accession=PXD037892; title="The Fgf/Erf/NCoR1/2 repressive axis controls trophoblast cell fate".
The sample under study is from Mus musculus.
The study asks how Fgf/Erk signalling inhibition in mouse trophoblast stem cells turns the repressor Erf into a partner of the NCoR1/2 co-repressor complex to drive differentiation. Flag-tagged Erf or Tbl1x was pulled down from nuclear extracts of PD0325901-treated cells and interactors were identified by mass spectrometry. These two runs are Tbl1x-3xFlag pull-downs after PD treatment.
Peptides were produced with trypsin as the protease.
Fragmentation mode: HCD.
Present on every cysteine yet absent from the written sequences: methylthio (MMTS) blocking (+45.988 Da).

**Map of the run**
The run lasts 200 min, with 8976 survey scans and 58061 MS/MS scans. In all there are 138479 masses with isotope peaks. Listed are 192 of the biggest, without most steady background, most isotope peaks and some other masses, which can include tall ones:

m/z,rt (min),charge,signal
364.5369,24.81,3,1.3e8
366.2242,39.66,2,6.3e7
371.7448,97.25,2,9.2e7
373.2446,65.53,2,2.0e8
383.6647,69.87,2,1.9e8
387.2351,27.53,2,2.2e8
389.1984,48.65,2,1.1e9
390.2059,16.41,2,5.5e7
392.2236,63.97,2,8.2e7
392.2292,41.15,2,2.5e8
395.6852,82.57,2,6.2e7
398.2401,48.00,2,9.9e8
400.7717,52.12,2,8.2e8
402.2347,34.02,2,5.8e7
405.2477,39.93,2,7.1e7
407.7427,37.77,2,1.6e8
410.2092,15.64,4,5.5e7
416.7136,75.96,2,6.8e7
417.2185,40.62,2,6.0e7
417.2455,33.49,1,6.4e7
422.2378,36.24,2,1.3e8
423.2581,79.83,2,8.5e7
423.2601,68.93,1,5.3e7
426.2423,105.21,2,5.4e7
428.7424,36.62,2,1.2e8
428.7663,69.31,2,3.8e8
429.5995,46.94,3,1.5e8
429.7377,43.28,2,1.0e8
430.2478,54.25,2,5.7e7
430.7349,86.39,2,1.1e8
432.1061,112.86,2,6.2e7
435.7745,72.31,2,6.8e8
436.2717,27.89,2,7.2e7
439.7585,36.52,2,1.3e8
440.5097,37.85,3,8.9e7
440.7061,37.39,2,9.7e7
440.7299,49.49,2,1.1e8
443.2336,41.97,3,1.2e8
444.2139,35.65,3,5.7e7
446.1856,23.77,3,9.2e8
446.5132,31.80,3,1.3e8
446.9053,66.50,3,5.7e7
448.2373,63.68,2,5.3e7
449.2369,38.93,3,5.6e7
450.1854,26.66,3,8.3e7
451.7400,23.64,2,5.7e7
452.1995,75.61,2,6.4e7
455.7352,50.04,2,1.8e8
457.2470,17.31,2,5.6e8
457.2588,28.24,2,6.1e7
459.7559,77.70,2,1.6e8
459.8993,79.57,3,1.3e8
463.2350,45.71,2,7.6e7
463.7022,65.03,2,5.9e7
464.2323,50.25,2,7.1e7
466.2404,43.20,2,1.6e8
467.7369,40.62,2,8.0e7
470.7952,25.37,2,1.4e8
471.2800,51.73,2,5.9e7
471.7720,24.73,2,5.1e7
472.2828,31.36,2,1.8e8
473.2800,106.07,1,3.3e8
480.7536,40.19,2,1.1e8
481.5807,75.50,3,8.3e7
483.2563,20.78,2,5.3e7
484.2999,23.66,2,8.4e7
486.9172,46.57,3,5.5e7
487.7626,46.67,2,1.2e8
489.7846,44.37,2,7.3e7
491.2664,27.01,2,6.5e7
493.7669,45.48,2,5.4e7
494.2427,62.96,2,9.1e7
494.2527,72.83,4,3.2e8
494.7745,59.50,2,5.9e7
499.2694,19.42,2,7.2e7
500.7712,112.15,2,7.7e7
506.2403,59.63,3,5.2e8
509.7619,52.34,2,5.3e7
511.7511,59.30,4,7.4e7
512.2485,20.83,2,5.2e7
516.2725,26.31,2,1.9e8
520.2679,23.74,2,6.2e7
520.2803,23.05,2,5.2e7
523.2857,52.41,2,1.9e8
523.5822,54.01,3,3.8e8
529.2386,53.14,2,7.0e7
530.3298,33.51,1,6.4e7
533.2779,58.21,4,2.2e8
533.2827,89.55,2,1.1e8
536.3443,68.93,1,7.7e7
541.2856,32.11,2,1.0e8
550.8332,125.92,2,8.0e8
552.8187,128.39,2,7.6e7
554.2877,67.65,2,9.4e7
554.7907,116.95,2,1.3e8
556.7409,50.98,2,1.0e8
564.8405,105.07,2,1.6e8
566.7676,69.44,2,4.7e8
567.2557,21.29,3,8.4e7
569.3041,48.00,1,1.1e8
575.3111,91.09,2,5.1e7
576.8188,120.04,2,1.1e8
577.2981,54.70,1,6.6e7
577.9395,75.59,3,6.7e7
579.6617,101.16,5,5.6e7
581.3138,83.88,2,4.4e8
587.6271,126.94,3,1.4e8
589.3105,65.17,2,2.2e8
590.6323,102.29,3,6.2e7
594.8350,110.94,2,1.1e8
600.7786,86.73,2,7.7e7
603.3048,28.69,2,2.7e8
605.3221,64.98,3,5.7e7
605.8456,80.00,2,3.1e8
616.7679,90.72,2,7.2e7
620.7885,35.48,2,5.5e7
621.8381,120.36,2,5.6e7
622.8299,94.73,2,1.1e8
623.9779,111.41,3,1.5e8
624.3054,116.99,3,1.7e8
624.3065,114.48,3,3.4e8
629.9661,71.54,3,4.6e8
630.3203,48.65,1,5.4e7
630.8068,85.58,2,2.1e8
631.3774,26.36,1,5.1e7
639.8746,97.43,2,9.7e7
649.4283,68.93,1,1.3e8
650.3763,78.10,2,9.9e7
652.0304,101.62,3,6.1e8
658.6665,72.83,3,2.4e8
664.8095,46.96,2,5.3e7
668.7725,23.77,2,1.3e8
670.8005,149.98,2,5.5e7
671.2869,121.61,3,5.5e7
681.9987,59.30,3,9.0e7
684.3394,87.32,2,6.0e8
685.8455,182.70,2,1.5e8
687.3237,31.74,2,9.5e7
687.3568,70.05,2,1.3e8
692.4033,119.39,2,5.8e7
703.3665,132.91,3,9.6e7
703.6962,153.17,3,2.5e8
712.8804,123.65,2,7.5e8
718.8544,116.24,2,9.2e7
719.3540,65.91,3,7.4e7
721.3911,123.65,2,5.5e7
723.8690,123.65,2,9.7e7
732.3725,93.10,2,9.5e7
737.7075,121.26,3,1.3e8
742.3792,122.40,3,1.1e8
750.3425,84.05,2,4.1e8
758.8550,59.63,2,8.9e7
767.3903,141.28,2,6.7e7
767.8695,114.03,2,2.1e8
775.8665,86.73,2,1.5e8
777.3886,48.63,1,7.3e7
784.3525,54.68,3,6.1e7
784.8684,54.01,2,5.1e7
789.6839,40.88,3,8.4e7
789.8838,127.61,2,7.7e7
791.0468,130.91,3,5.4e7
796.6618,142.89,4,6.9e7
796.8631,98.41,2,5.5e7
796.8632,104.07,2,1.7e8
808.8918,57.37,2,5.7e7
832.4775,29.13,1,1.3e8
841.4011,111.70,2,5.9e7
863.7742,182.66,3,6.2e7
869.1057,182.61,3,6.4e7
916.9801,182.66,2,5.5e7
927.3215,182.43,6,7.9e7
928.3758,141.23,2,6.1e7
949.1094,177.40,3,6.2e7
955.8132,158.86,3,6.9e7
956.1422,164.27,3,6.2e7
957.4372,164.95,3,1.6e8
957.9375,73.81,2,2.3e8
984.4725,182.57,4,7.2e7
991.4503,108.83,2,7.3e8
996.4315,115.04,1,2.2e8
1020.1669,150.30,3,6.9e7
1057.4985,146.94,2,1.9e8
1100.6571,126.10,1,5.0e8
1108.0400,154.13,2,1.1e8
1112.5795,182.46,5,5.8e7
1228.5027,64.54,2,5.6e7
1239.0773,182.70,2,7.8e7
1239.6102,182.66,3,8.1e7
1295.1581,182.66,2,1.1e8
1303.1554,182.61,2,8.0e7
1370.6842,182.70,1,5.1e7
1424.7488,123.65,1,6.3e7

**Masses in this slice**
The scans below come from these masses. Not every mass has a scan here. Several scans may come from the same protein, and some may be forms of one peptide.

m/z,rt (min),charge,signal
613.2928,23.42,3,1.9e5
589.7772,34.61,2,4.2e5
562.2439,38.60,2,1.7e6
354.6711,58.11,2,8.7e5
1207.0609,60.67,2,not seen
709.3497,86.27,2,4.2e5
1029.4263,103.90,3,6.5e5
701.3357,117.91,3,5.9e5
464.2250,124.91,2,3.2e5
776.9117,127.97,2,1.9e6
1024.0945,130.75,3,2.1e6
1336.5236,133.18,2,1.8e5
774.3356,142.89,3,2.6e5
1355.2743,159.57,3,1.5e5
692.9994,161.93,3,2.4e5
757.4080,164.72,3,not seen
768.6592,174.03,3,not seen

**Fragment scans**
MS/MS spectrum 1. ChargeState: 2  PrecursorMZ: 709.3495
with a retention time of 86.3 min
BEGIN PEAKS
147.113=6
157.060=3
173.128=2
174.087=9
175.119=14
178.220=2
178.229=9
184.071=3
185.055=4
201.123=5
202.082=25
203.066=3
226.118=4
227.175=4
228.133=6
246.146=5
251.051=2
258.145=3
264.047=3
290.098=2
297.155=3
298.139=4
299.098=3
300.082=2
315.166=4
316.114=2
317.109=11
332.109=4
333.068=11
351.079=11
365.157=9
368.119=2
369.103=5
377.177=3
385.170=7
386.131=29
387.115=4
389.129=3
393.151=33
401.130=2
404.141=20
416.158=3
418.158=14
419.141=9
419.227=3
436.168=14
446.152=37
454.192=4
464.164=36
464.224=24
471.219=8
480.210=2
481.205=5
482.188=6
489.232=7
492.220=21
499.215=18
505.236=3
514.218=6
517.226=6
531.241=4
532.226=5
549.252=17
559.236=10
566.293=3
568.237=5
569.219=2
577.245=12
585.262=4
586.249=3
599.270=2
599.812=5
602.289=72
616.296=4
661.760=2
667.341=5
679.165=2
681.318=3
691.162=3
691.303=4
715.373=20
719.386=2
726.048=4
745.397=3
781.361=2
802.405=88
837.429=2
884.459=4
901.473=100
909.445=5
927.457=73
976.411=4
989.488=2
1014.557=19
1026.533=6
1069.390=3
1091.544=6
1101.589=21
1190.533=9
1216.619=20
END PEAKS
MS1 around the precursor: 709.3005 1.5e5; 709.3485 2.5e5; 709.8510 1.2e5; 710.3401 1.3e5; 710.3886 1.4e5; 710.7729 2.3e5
Fragment annotation:
y1+ +R	175.119
y3+ +SD	377.177
y4+ +Q	505.236
y5+ +P	602.289
y6+ +L	715.373
y7+ +S	802.405
y8+ +V	901.473
y9+ +I	1014.557
y10+ +S	1101.589
y11+ +D	1216.619
b2+ +NS	202.082
b3+ +D	317.109
b4+ +S	404.141
b5+ +I	517.226
b6+ +V	616.296
y5-NH3+	585.262
y11-H2O++	599.812
b2-H2O+	184.071
b2-NH3+	185.055
b3-H2O+	299.098
b3-NH3+	300.082
b4-H2O+	386.131
b4-NH3+	387.115
b5-H2O+	499.215
b6-NH3+	599.270
a2+	174.087
a5+	489.232
internal SI-CO	173.128
internal SI	201.123
internal SD	203.066
internal PQ	226.118
internal SDS	290.098
Interpretation: NSDSIVSLPQSDR - 99%

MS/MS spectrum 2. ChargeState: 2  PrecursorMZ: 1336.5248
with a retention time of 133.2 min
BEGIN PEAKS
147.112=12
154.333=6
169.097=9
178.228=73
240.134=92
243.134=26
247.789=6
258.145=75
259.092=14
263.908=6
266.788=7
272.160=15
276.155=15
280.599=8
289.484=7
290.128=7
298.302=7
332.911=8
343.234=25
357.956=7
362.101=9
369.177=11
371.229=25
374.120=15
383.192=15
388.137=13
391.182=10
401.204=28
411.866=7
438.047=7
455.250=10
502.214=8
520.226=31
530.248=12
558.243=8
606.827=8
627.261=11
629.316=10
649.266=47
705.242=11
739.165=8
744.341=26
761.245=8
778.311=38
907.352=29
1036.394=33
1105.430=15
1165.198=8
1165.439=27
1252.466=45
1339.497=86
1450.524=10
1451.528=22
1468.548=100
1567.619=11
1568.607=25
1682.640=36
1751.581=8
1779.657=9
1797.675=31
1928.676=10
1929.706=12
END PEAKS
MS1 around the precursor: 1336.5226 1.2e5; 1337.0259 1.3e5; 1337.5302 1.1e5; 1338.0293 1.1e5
Fragment annotation:
y1+ +K	147.112
y2+ +E	276.155
y3+ +D	391.182
y4+ +E	520.226
y5+ +E	649.266
y6+ +E	778.311
y7+ +E	907.352
y8+ +E	1036.394
y9+ +E	1165.439
y10+ +S	1252.466
y11+ +S	1339.497
y12+ +E	1468.548
y13+ +V	1567.619
y14+ +D	1682.640
y15+ +D	1797.675
b3+ +VSA	258.145
b4+ +L	371.229
b6+ +EE	629.316
b7+ +D	744.341
b10+ +MDD	1105.430
y4-H2O+	502.214
y12-H2O+	1450.524
y12-NH3+	1451.528
y15-H2O+	1779.657
b2-H2O+	169.097
b3-H2O+	240.134
a4+	343.234
internal LE	243.134
internal EE	259.092
internal SAL	272.160
internal DMD	362.101
internal EED	374.120
internal EEE	388.137
internal SALE	401.204
Interpretation: VSALEEDMDDVESSEEEEEEDEK - 99%

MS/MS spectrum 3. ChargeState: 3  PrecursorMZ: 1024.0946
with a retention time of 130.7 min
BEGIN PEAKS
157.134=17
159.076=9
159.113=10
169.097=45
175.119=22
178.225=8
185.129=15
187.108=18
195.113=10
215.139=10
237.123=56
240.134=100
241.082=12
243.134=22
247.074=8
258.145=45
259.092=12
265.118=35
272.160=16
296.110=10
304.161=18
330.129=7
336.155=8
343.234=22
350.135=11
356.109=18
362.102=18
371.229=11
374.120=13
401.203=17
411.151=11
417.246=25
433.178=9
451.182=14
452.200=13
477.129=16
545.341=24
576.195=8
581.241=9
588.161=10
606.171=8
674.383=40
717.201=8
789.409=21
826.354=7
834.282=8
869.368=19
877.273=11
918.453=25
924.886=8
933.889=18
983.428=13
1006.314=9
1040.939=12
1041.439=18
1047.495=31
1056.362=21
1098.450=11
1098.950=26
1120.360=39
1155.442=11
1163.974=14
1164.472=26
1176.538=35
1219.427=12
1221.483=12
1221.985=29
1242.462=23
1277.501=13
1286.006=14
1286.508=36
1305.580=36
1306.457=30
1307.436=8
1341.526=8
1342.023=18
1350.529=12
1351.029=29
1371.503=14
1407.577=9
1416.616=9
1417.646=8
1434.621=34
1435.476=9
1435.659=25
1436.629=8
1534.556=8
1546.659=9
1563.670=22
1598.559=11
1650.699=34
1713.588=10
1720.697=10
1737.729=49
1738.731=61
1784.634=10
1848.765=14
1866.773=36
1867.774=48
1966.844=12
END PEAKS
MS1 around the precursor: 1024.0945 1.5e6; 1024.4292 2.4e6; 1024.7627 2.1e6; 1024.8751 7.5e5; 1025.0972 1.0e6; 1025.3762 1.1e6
Against scan 2, this peptide measures about 398.23 Da heavier. Recurring here: that scan's b3+ and b4+. Shifted by that mass: scan 2's y1+ to 545.341 (y4+ here), y2+ to 674.383 (y5+ here), y3+ to 789.409 (y6+ here), y4+ to 918.453 (y7+ here), y5+ to 1047.495 (y8+ here).
Fragment annotation:
y1+ +R	175.119
y2+ +E	304.161
y3+ +L	417.246
y4+ +K	545.341
y5+ +E	674.383
y6+ +D	789.409
y7+ +E	918.453
y8+ +E	1047.495
y9+ +E	1176.538
y10+ +E	1305.580
y11+ +E	1434.621
y12+ +E	1563.670
y13+ +S	1650.699
y14+ +S	1737.729
y14++	869.368
y15+ +E	1866.773
y15++	933.889
y16++ +V	983.428
y17++ +D	1040.939
y18++ +D	1098.450
y19++ +M	1163.974
y20++ +D	1221.483
y21++ +E	1286.006
y22++ +E	1350.529
b2+ +VS	187.108
b3+ +A	258.145
b4+ +L	371.229
y11-H2O+	1416.616
y14-NH3+	1720.697
y15-H2O+	1848.765
y15-H2O++	924.886
y21-NH3++	1277.501
y22-H2O++	1341.526
y22-NH3++	1342.023
b2-H2O+	169.097
b3-H2O+	240.134
a2+	159.113
a4+	343.234
internal AL-CO	157.134
internal SA	159.076
internal AL	185.129
internal LE-CO	215.139
internal EE-H2O	241.082
internal LE	243.134
internal DM	247.074
internal EE	259.092
internal SAL	272.160
internal DDV	330.129
internal EED-H2O	356.109
internal DMD	362.102
internal EED	374.120
internal SALE	401.203
internal DMDD	477.129
y17++ 13C	1041.439
y18++ 13C	1098.950
y19++ 13C	1164.472
y20++ 13C	1221.985
y21++ 13C	1286.508
y22++ 13C	1351.029
y14+ 13C	1738.731
y15+ 13C	1867.774
Interpretation: VSALEEDMDDVESSEEEEEEDEKLER - 99%
Probably co-isolated: TYADYESVNECM[Oxidation]EGVCK (2+), giving b2+ 265.118, y2+ 296.110, b3+ 336.155, b4+ 451.182, y4+ 452.200, y5+ 581.241, y7+ 877.273, y8+ 1006.314, y9+ 1120.360, y10+ 1219.427, y11+ 1306.457, y13+ 1598.559, y14+ 1713.588, y15+ 1784.634

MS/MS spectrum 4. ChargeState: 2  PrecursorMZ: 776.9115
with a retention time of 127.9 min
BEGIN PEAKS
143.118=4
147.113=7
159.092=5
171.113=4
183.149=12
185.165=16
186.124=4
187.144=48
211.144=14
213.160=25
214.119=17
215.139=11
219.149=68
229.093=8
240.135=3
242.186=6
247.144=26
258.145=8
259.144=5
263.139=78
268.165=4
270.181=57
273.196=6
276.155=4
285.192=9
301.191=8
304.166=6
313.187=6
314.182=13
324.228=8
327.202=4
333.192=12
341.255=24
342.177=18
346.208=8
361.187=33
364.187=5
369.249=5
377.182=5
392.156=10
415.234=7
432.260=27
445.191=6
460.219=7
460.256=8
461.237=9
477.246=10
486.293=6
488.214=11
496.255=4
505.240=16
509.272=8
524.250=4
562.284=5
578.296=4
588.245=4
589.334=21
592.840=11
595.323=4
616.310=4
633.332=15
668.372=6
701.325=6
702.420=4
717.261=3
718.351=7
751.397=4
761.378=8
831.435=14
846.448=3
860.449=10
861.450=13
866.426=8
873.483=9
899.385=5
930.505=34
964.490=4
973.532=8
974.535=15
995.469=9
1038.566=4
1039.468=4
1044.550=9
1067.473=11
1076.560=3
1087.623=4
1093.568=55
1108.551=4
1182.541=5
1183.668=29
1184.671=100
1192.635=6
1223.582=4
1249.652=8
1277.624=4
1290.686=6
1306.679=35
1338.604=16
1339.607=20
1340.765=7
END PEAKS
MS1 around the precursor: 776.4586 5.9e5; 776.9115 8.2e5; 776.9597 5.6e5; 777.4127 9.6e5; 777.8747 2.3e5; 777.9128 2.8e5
Fragment annotation:
y2+ +PF	263.139
y3+ +T	364.187
y4+ +P	461.237
y5+ +K	589.334
y6+ +I	702.420
y8+ +GN	873.483
y9+ +G	930.505
y10+ +Y	1093.568
y11+ +V	1192.635
y12+ +G	1249.652
y13+ +G	1306.679
b2+ +FV	247.144
b3+ +G	304.166
b4+ +G	361.187
b5+ +V	460.256
b10+	964.490
b12++ +KP	595.323
b13+ +T	1290.686
a2+	219.149
a4+	333.192
a5+	432.260
internal VGG	214.119
internal GGN	229.093
internal VGGV	313.187
internal KPT	327.202
internal GGNI	342.177
internal GGVY	377.182
internal YGGN	392.156
Interpretation: FVGGVYGGNIKPTPF - 99%

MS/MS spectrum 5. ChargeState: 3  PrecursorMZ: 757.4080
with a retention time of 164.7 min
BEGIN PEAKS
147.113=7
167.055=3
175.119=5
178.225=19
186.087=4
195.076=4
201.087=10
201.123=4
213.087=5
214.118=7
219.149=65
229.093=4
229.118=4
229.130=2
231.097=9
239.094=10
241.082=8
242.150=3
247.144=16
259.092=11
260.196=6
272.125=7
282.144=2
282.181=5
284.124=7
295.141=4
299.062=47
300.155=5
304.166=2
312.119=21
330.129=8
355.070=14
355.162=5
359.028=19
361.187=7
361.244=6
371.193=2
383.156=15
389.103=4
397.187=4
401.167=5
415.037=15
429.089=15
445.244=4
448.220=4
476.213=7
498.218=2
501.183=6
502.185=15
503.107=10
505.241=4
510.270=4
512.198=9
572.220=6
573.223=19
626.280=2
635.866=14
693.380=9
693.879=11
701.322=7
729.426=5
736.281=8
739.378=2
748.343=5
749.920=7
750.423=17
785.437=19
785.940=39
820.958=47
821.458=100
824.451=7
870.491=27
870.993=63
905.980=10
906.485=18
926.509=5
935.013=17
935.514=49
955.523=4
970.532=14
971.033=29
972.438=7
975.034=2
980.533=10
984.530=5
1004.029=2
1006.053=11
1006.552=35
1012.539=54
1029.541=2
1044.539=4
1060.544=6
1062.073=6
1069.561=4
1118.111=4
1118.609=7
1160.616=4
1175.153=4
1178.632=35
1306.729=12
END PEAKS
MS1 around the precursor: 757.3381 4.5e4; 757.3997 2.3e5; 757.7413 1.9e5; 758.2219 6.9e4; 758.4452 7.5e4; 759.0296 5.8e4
Compared with scan 4, the neutral mass is about 717.39 Da heavier. The peaks in common include that scan's b2+, b3+ and b4+. Moved by the same mass: scan 4's y2+ to 980.533 (y8+ here), y4+ to 1178.632 (y10+ here), y5+ to 1306.729 (y11+ here).
Fragment annotation:
y1+ +K	147.113
y2+ +L	260.196
y3+ +T	361.244
y8+	980.533
y10+ +PT	1178.632
y11+ +K	1306.729
y16++	905.980
y17++ +V	955.523
y19++ +GG	1012.539
y20++ +V	1062.073
b2+ +FV	247.144
b3+ +G	304.166
b4+ +G	361.187
b16++	824.451
y10-H2O+	1160.616
y19-NH3++	1004.029
a2+	219.149
internal VGG	214.118
internal GGN	229.093
y16++ 13C	906.485
Interpretation: FVGGVYGGNIKPTPFLCLTLK - 99%

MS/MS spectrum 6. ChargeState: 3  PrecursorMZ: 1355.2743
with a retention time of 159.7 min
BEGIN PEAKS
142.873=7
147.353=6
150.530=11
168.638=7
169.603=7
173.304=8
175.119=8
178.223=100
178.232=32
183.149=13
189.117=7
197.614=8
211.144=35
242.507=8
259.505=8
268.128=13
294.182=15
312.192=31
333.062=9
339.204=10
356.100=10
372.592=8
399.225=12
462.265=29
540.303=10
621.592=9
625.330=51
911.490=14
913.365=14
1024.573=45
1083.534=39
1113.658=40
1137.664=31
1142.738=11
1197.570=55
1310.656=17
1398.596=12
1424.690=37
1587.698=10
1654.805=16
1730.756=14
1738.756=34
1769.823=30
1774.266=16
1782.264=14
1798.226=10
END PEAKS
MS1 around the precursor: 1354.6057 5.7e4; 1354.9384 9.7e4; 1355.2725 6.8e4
Fragment annotation:
y1+ +R	175.119
y4+ +SSL	462.265
y5+ +Y	625.330
y9+	1083.534
y10+ +N	1197.570
y11+ +L	1310.656
y12+ +N	1424.690
y14+ +TE	1654.805
y15+ +D	1769.823
y31++	1738.756
y32++ +S	1782.264
b4+	399.225
b16+	1587.698
b3-H2O+	268.128
internal PLT-H2O	294.182
internal PLT	312.192
Interpretation: TSPLTSPTN[Deamidated]CSHGGLSPSMLDYDTENLNSEEIYSSLR with an M+1 precursor - 75%; else TSPLTSPTNCSHGGLSPSMLDYDTENLNSEEIYSSLR with an M+2 precursor - 15%

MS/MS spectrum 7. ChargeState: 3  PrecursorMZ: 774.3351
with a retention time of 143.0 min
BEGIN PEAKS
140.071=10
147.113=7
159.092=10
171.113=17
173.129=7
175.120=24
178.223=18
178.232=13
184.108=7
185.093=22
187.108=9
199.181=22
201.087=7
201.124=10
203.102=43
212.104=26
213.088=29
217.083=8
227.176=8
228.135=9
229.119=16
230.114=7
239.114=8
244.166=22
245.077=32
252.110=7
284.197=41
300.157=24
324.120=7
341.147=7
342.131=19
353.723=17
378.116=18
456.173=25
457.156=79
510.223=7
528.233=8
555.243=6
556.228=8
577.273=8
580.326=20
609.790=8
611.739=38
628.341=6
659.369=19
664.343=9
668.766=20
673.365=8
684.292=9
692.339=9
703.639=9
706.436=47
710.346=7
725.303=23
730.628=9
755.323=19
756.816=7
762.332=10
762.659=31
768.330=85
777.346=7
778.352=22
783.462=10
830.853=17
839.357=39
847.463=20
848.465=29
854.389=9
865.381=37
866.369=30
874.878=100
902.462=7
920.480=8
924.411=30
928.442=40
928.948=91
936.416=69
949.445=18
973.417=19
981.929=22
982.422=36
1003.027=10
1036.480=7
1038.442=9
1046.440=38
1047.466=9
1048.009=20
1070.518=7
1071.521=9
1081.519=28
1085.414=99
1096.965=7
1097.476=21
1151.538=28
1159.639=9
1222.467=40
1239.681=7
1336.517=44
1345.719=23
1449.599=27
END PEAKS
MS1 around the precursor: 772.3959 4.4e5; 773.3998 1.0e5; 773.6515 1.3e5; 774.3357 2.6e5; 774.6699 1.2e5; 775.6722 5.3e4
Fragment annotation:
y1+ +R	175.120
y4+ +WSE	577.273
y6+ +SN	778.352
y7+ +S	865.381
y8+ +A	936.416
y9+ +C	1085.414
y10+ +H	1222.467
y10++	611.739
y11+ +N	1336.517
y11++	668.766
y12+ +L	1449.599
y12++	725.303
y14++ +EV	839.357
y15++ +A	874.878
y16++ +V	924.411
y17++ +D	981.929
y18++ +E	1046.440
y19++ +T	1096.965
b2+ +QT	230.114
y14-NH3++	830.853
y15-NH3++	866.369
y17-NH3++	973.417
b2-H2O+	212.104
b2-NH3+	213.088
b3-H2O+	341.147
b3-NH3+	342.131
b4-H2O+	456.173
b4-NH3+	457.156
b5-H2O+	555.243
b5-NH3+	556.228
b7-H2O+	755.323
b8-H2O+	854.389
b10-H2O+	1081.519
b11-H2O++	609.790
b12-H2O++	684.292
parent-H2O+++	768.330
internal VA	171.113
internal AE	201.087
internal EV-CO	201.124
internal SE	217.083
internal LN	228.135
internal EV	229.119
internal ED	245.077
internal NH	252.110
internal VAE	300.157
imm(W)	159.092
y17++ 13C	982.422
Interpretation: QTEDVAEVLNHCASSNWSER - 99%

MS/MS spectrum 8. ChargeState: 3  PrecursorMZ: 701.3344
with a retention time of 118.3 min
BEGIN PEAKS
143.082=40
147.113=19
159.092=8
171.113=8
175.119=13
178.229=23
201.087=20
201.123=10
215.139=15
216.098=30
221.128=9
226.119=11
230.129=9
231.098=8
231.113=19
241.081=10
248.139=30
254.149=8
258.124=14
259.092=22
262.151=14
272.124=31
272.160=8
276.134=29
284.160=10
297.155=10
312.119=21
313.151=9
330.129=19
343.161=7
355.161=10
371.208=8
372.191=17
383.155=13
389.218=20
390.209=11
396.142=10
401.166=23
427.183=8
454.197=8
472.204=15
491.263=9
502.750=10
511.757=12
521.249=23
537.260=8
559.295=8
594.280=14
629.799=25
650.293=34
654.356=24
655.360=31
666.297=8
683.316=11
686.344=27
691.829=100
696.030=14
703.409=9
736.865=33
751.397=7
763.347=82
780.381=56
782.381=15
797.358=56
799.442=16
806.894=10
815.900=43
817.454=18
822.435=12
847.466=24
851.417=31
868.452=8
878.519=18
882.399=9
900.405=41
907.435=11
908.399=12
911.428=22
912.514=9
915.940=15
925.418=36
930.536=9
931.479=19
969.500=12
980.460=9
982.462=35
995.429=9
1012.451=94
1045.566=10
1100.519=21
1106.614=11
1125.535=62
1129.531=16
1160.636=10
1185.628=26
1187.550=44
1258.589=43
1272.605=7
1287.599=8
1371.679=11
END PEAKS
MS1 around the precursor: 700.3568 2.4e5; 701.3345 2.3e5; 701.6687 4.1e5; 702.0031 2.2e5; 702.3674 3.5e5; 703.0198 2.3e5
Fragment annotation:
y1+ +K	147.113
y5+	666.297
y6+ +P	763.347
y7+ +H	900.405
y9+ +SI	1100.519
y10+ +S	1187.550
y10++	594.280
y11+ +A	1258.589
y11++	629.799
y12+ +L	1371.679
y12++	686.344
y13++ +T	736.865
y14++ +S	780.381
y15++ +A	815.900
y16++ +A	851.417
y17++ +E	915.940
y18++ +E	980.460
b2+ +AA	143.082
b3+ +E	272.124
b4+ +E	401.166
b5+ +A	472.204
y7-H2O+	882.399
y15-H2O++	806.894
b4-H2O+	383.155
b5-H2O+	454.197
internal LAS-H2O	254.149
internal LAS	272.160
internal AEE-H2O	312.119
internal AEE	330.129
internal PEQ	355.161
Interpretation: AAEEAASTLASSIHPEQCIK - 99%
Probably co-isolated: QFLSQFEMQSR (2+), giving y1+ 175.119, y2+ 262.151, b2+ 276.134, b3+ 389.218, y3+ 390.209, y4+ 521.249, y5+ 650.293, y6+ 797.358, y7+ 925.418, y8+ 1012.451, y9+ 1125.535, y10+ 1272.605

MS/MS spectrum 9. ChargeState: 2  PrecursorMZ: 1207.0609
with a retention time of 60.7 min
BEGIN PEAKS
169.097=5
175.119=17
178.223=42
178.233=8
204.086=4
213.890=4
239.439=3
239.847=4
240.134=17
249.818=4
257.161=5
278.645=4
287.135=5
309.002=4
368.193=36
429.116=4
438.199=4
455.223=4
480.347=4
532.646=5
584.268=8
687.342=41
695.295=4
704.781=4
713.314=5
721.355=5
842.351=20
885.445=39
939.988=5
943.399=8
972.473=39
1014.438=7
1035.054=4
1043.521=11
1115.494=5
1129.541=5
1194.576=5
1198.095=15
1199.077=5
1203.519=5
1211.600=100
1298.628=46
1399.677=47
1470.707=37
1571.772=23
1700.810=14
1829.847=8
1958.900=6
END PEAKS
Fragment annotation:
y1+ +R	175.119
y6+	687.342
y8+ +PT	885.445
y9+ +S	972.473
y10+ +A	1043.521
y12+ +PA	1211.600
y13+ +S	1298.628
y14+ +T	1399.677
y15+ +A	1470.707
y16+ +T	1571.772
y17+ +E	1700.810
y18+ +E	1829.847
y19+ +E	1958.900
b2+ +PA	169.097
b3+ +A	240.134
b4+ +Q	368.193
b5+ +S	455.223
b6+ +E	584.268
b7+ +E	713.314
b8+ +E	842.351
b9+ +T	943.399
b10+ +A	1014.438
b11+ +T	1115.494
y2-NH3+	287.135
y12-NH3+	1194.576
b5-NH3+	438.199
b7-H2O+	695.295
Interpretation: PAAQSEEETATSPAASPTPQSAER - 99%

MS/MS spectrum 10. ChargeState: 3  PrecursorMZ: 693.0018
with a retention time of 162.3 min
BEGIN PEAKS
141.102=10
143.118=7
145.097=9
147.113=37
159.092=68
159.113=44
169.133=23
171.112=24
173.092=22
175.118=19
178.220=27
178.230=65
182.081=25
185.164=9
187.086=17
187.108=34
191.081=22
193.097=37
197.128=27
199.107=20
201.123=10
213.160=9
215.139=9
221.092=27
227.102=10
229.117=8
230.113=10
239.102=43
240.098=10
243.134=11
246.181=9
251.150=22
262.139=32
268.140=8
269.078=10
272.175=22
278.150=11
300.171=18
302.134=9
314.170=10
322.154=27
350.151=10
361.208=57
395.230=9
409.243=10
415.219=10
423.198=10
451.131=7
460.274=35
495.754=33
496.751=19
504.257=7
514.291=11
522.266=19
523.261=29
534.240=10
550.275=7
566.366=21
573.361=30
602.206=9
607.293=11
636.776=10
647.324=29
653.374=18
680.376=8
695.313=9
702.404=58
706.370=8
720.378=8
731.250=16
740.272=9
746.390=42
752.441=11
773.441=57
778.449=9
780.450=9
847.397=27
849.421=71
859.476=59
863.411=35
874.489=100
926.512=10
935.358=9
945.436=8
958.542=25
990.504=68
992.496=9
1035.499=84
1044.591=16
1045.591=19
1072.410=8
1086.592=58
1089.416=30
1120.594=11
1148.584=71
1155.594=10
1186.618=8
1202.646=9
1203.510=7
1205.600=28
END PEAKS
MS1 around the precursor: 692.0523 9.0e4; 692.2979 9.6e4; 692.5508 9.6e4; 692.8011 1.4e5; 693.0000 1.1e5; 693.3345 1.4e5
Fragment annotation:
y1+ +K	147.113
y2+ +D	262.139
y3+ +V	361.208
y4+ +V	460.274
y5+ +L	573.361
y6+ +E	702.404
y7+ +A	773.441
y8+ +T	874.489
y10+ +GL	1044.591
b2+ +YW	350.151
b4+ +KE	607.293
b8+	1089.416
y10-NH3++	514.291
a2+	322.154
internal TAE	302.134
internal AEL	314.170
internal LTAE	415.219
imm(W)	159.092
y10+ 13C	1045.591
Interpretation: YWKEECFGLTAELVVDK with an M+1 precursor - 99%

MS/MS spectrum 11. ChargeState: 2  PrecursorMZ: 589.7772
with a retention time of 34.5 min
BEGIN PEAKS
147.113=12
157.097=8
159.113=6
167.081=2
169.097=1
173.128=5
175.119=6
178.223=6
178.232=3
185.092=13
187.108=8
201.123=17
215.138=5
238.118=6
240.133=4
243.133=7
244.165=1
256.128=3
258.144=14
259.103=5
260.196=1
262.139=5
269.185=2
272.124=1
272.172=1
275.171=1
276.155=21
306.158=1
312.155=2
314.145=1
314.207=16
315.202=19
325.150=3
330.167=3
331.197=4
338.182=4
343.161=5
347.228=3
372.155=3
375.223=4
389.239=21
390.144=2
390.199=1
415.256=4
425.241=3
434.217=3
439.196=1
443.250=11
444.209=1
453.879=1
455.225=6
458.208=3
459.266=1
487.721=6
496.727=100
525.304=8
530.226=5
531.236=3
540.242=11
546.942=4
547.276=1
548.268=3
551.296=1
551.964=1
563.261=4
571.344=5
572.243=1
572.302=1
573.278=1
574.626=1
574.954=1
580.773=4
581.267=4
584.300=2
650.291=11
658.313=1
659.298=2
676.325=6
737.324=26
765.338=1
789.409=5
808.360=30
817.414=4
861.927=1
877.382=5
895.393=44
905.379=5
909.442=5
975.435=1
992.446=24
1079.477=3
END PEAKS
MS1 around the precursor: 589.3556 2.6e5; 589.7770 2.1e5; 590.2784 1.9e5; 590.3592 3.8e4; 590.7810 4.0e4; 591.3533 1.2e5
Fragment annotation:
y1+ +K	147.113
y2+ +E	276.155
y3+ +N	390.199
y5+ +SA	548.268
y6+ +Q	676.325
y7+ +I	789.409
b3+ +SGN	259.103
b4+ +M	390.144
y2-H2O+	258.144
y4-NH3+	444.209
y5-NH3+	531.236
y6-H2O+	658.313
y6-NH3+	659.298
parent-H2O++	580.773
parent-NH3++	581.267
Interpretation: SGNMIQSANEK - 90%

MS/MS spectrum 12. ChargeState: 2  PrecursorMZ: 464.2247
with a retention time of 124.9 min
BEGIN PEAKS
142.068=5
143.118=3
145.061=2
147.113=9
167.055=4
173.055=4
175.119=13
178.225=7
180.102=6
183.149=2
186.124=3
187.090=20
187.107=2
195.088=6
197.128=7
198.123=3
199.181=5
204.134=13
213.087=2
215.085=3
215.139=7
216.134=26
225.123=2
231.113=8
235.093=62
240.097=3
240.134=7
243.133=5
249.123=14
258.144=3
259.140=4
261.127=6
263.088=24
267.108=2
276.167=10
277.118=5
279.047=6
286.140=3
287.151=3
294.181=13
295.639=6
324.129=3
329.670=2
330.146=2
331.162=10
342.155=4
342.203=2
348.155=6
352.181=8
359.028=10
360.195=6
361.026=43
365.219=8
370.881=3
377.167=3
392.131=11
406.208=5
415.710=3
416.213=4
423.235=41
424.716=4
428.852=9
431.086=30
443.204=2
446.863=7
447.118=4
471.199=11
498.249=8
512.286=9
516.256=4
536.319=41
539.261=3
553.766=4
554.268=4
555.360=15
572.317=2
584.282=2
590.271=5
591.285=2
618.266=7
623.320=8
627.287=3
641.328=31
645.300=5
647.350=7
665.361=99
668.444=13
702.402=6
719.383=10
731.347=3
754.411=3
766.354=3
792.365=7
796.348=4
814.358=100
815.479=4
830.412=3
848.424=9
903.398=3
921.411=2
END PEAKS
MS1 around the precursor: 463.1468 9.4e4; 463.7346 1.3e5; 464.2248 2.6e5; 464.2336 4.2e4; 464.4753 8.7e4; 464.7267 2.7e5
Fragment annotation:
y1+ +R	175.119
y2+ +T	276.167
y3+ +F	423.235
y4+ +I	536.319
y5+ +E	665.361
y6+ +C	814.358
b2+ +LC	263.088
b3+ +E	392.131
y2-NH3+	259.140
y3-NH3+	406.208
y5-H2O+	647.350
y6-H2O+	796.348
a2+	235.093
internal EI-CO	215.139
internal EI-H2O	225.123
internal FT-H2O	231.113
internal EI	243.133
internal FT	249.123
internal CE	279.047
Interpretation: LCEIFTR - 99%

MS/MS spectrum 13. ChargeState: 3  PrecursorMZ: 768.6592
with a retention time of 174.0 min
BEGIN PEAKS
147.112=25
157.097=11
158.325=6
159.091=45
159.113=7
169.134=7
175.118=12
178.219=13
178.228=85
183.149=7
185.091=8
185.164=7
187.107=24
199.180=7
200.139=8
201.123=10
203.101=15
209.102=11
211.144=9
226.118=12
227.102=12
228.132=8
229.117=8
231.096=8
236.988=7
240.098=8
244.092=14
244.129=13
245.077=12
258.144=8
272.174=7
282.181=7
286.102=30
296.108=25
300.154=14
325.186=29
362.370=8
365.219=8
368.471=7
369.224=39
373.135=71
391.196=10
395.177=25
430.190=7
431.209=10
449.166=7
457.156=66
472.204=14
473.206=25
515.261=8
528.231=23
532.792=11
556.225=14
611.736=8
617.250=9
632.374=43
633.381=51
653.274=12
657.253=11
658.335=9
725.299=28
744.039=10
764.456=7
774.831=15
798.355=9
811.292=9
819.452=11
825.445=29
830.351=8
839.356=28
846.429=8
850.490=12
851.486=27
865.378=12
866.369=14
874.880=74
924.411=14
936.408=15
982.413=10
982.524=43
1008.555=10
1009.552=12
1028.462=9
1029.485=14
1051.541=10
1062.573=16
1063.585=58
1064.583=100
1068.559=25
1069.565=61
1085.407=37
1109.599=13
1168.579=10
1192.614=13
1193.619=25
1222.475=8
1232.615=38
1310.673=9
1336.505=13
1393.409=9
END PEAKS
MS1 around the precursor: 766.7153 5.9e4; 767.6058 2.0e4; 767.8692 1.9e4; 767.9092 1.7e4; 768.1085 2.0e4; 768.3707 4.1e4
Relative to scan 7, the neutral mass is about 17.03 Da lighter. The peaks in common include scan 7's y9+, y10+, y10++, y11+, y12++, y14++, y15++ and y16++.
Fragment annotation:
y1+ +R	175.118
y3+ +SE	391.196
y7+	865.378
y8+ +A	936.408
y9+ +C	1085.407
y10+ +H	1222.475
y10++	611.736
y11+ +N	1336.505
y12++ +L	725.299
y13++ +V	774.831
y14++ +E	839.356
y15++ +A	874.880
y16++ +V	924.411
b4+	457.156
b5+ +V	556.225
y14-H2O++	830.351
y15-NH3++	866.369
a2+	185.091
a5+	528.231
internal VAE	300.154
imm(W)	159.091
Interpretation: [Gln->pyro-Glu]-QTEDVAEVLNHCASSNWSER - 99%

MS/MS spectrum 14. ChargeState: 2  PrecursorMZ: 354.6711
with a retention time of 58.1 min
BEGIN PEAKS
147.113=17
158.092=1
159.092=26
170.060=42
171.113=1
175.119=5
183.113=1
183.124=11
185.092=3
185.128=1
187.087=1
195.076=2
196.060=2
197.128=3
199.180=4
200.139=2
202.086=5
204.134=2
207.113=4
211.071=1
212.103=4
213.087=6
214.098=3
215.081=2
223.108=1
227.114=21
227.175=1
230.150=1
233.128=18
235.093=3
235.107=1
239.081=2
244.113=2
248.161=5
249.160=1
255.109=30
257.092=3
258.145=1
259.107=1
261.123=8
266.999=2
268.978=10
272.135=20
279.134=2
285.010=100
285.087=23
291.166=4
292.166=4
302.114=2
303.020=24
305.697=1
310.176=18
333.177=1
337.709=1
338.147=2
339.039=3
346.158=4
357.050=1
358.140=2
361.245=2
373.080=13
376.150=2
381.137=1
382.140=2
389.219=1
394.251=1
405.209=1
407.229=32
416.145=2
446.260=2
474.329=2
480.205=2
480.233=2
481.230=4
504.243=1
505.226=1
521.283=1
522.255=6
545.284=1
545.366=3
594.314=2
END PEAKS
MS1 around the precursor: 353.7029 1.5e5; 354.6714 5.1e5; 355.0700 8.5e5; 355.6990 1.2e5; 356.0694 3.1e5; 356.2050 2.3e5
Fragment annotation:
y1+ +K	147.113
y2+ +G	204.134
y3+ +S	291.166
y4+ +N	405.209
y5-NH3++	223.108
b2-CH4SO+	183.113
parent-NH3++	346.158
Interpretation: M[Oxidation]VGNSGK - 45%

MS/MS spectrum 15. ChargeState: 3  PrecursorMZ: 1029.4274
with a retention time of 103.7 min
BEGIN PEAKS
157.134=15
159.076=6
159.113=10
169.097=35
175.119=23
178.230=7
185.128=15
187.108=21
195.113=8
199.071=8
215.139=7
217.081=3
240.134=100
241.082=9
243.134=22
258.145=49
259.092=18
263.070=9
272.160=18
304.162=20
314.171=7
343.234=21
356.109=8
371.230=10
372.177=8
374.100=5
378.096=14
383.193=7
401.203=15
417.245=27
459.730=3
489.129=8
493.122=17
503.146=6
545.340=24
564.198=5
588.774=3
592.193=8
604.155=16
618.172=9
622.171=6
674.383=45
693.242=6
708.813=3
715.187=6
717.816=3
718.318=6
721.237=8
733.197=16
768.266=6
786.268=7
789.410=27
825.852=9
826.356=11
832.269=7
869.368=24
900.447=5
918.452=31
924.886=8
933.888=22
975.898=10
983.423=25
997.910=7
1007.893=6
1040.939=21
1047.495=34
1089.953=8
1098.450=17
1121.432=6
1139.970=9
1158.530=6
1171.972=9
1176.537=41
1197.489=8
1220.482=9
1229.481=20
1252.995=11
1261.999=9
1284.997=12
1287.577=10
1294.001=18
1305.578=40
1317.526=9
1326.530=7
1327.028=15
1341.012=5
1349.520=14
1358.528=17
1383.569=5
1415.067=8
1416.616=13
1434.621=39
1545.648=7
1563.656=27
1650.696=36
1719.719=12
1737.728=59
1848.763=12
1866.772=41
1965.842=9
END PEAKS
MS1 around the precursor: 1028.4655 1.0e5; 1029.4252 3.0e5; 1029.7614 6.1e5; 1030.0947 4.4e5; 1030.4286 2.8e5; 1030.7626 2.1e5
Compared with scan 3, this peptide measures about 16.00 Da heavier. Recurring here: scan 3's y13+, y14+, y14++, y15+, y15++, y16++, y17++ and y18++. Moved by the same mass, divided by the ion's charge: that scan's y19++ to 1171.972, y20++ to 1229.481, y21++ to 1294.001, y22++ to 1358.528.
Fragment annotation:
y1+ +R	175.119
y2+ +E	304.162
y3+ +L	417.245
y4+ +K	545.340
y5+ +E	674.383
y6+ +D	789.410
y7+ +E	918.452
y7++	459.730
y8+ +E	1047.495
y9+ +E	1176.537
y9++	588.774
y10+ +E	1305.578
y11+ +E	1434.621
y11++	717.816
y12+ +E	1563.656
y13+ +S	1650.696
y13++	825.852
y14+ +S	1737.728
y14++	869.368
y15+ +E	1866.772
y15++	933.888
y16+ +V	1965.842
y16++	983.423
y17++ +D	1040.939
y18++ +D	1098.450
y19++ +M[Oxidation]	1171.972
y20++ +D	1229.481
y21++ +E	1294.001
y22++ +E	1358.528
y23++ +L	1415.067
b2+ +VS	187.108
b3+ +A	258.145
b4+ +L	371.230
b10+	1121.432
y7-H2O+	900.447
y9-H2O+	1158.530
y10-H2O+	1287.577
y11-H2O+	1416.616
y11-H2O++	708.813
y12-H2O+	1545.648
y14-H2O+	1719.719
y15-H2O+	1848.763
y15-H2O++	924.886
y19-CH4SO++	1139.970
y20-CH4SO++	1197.489
y21-CH4SO++	1261.999
y21-H2O++	1284.997
y22-CH4SO++	1326.530
b2-H2O+	169.097
b3-H2O+	240.134
a2+	159.113
a4+	343.234
internal AL-CO	157.134
internal SA	159.076
internal AL	185.128
internal ES-H2O	199.071
internal LE-CO	215.139
internal ES	217.081
internal EE-H2O	241.082
internal LE	243.134
internal EE	259.092
internal DM[Oxidation]	263.070
internal SAL	272.160
internal ALE	314.171
internal LEE	372.177
internal DM[Oxidation]D	378.096
internal SALE	401.203
internal DM[Oxidation]DD	493.122
y13++ 13C	826.356
y22-CH4SO++ 13C	1327.028
Interpretation: VSALEEDM[Oxidation]DDVESSEEEEEEDEKLER - 99%

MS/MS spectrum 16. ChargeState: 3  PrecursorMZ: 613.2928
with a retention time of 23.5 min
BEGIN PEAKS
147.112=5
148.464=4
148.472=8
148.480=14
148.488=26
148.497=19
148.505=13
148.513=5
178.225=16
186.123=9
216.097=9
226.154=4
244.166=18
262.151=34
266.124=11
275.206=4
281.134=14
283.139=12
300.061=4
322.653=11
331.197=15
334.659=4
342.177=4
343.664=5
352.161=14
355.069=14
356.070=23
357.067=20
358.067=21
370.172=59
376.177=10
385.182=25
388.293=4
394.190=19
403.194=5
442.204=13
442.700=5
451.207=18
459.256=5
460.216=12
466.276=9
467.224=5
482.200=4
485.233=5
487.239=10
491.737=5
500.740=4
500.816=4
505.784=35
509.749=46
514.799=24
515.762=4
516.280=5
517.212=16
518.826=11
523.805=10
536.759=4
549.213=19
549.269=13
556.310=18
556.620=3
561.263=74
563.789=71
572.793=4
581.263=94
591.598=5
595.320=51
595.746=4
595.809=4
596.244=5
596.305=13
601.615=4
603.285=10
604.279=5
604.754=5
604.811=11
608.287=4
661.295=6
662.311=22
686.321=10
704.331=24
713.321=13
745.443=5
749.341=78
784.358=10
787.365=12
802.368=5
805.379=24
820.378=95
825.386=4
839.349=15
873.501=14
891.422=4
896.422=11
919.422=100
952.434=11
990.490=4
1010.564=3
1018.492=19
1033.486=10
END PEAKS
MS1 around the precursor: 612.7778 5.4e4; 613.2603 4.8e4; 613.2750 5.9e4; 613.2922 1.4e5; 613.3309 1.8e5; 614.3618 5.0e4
Fragment annotation:
y2+ +SR	262.151
y5+ +PSD	561.263
y5++	281.134
y6+ +T	662.311
y7+ +S	749.341
y8+ +A	820.378
y10+ +NV	1033.486
b6+	603.285
b7+ +T	704.331
b8+ +T	805.379
b8++	403.194
b9+ +N	919.422
b9++	460.216
b10+ +V	1018.492
b10++	509.749
y6-H2O++	322.653
y8-H2O+	802.368
b4-NH3+	442.204
b7-H2O+	686.321
b7-H2O++	343.664
b8-H2O+	787.365
b8-H2O++	394.190
b9-H2O++	451.207
b10-H2O++	500.740
b11-NH3++	536.759
a9+	891.422
a10+	990.490
internal QS	216.097
Interpretation: RQSSGSTTNVASTPSDSR - 99%

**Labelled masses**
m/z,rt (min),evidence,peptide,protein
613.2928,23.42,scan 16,RQSSGSTTNVASTPSDSR,a variant or close relative of Clasp1
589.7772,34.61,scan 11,SGNMIQSANEK,Clasp1
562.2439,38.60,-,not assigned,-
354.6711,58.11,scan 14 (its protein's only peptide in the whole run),M[Oxidation]VGNSGK (only a guess),"Pcmt1, if the peptide is right (rests on one peptide)"
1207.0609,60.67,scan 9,PAAQSEEETATSPAASPTPQSAER,Eif3b
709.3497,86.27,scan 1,NSDSIVSLPQSDR,Clasp1
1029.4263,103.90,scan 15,VSALEEDM[Oxidation]DDVESSEEEEEEDEKLER,Prpf38a
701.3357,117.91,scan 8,AAEEAASTLASSIHPEQCIK,Clasp1
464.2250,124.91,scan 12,LCEIFTR,Clasp1 (or a close relative)
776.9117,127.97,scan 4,FVGGVYGGNIKPTPF,Prpf38a
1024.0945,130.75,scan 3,VSALEEDMDDVESSEEEEEEDEKLER,Prpf38a
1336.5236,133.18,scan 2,VSALEEDMDDVESSEEEEEEDEK,Prpf38a
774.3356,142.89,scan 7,QTEDVAEVLNHCASSNWSER,Clasp1
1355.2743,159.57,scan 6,TSPLTSPTN[Deamidated]CSHGGLSPSMLDYDTENLNSEEIYSSLR with an M+1 precursor (uncertain),a variant or close relative of Clasp1
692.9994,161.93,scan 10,YWKEECFGLTAELVVDK with an M+1 precursor,Prpf38a
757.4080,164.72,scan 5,FVGGVYGGNIKPTPFLCLTLK,Prpf38a
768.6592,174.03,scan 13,[Gln->pyro-Glu]-QTEDVAEVLNHCASSNWSER,Clasp1

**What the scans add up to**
- Scans 1, 6, 7, 8, 11, 12, 13 and 16: 7 peptides of CLIP-associating protein 1 (Clasp1, Q80TV8) or of its close relatives.
- Scans 2, 3, 4, 5, 10 and 15: 5 peptides of Pre-mRNA-splicing factor 38A (Prpf38a, Q4FK66). These scans cover residues 34-50, 56-76 and 181-206 of its 312 residues.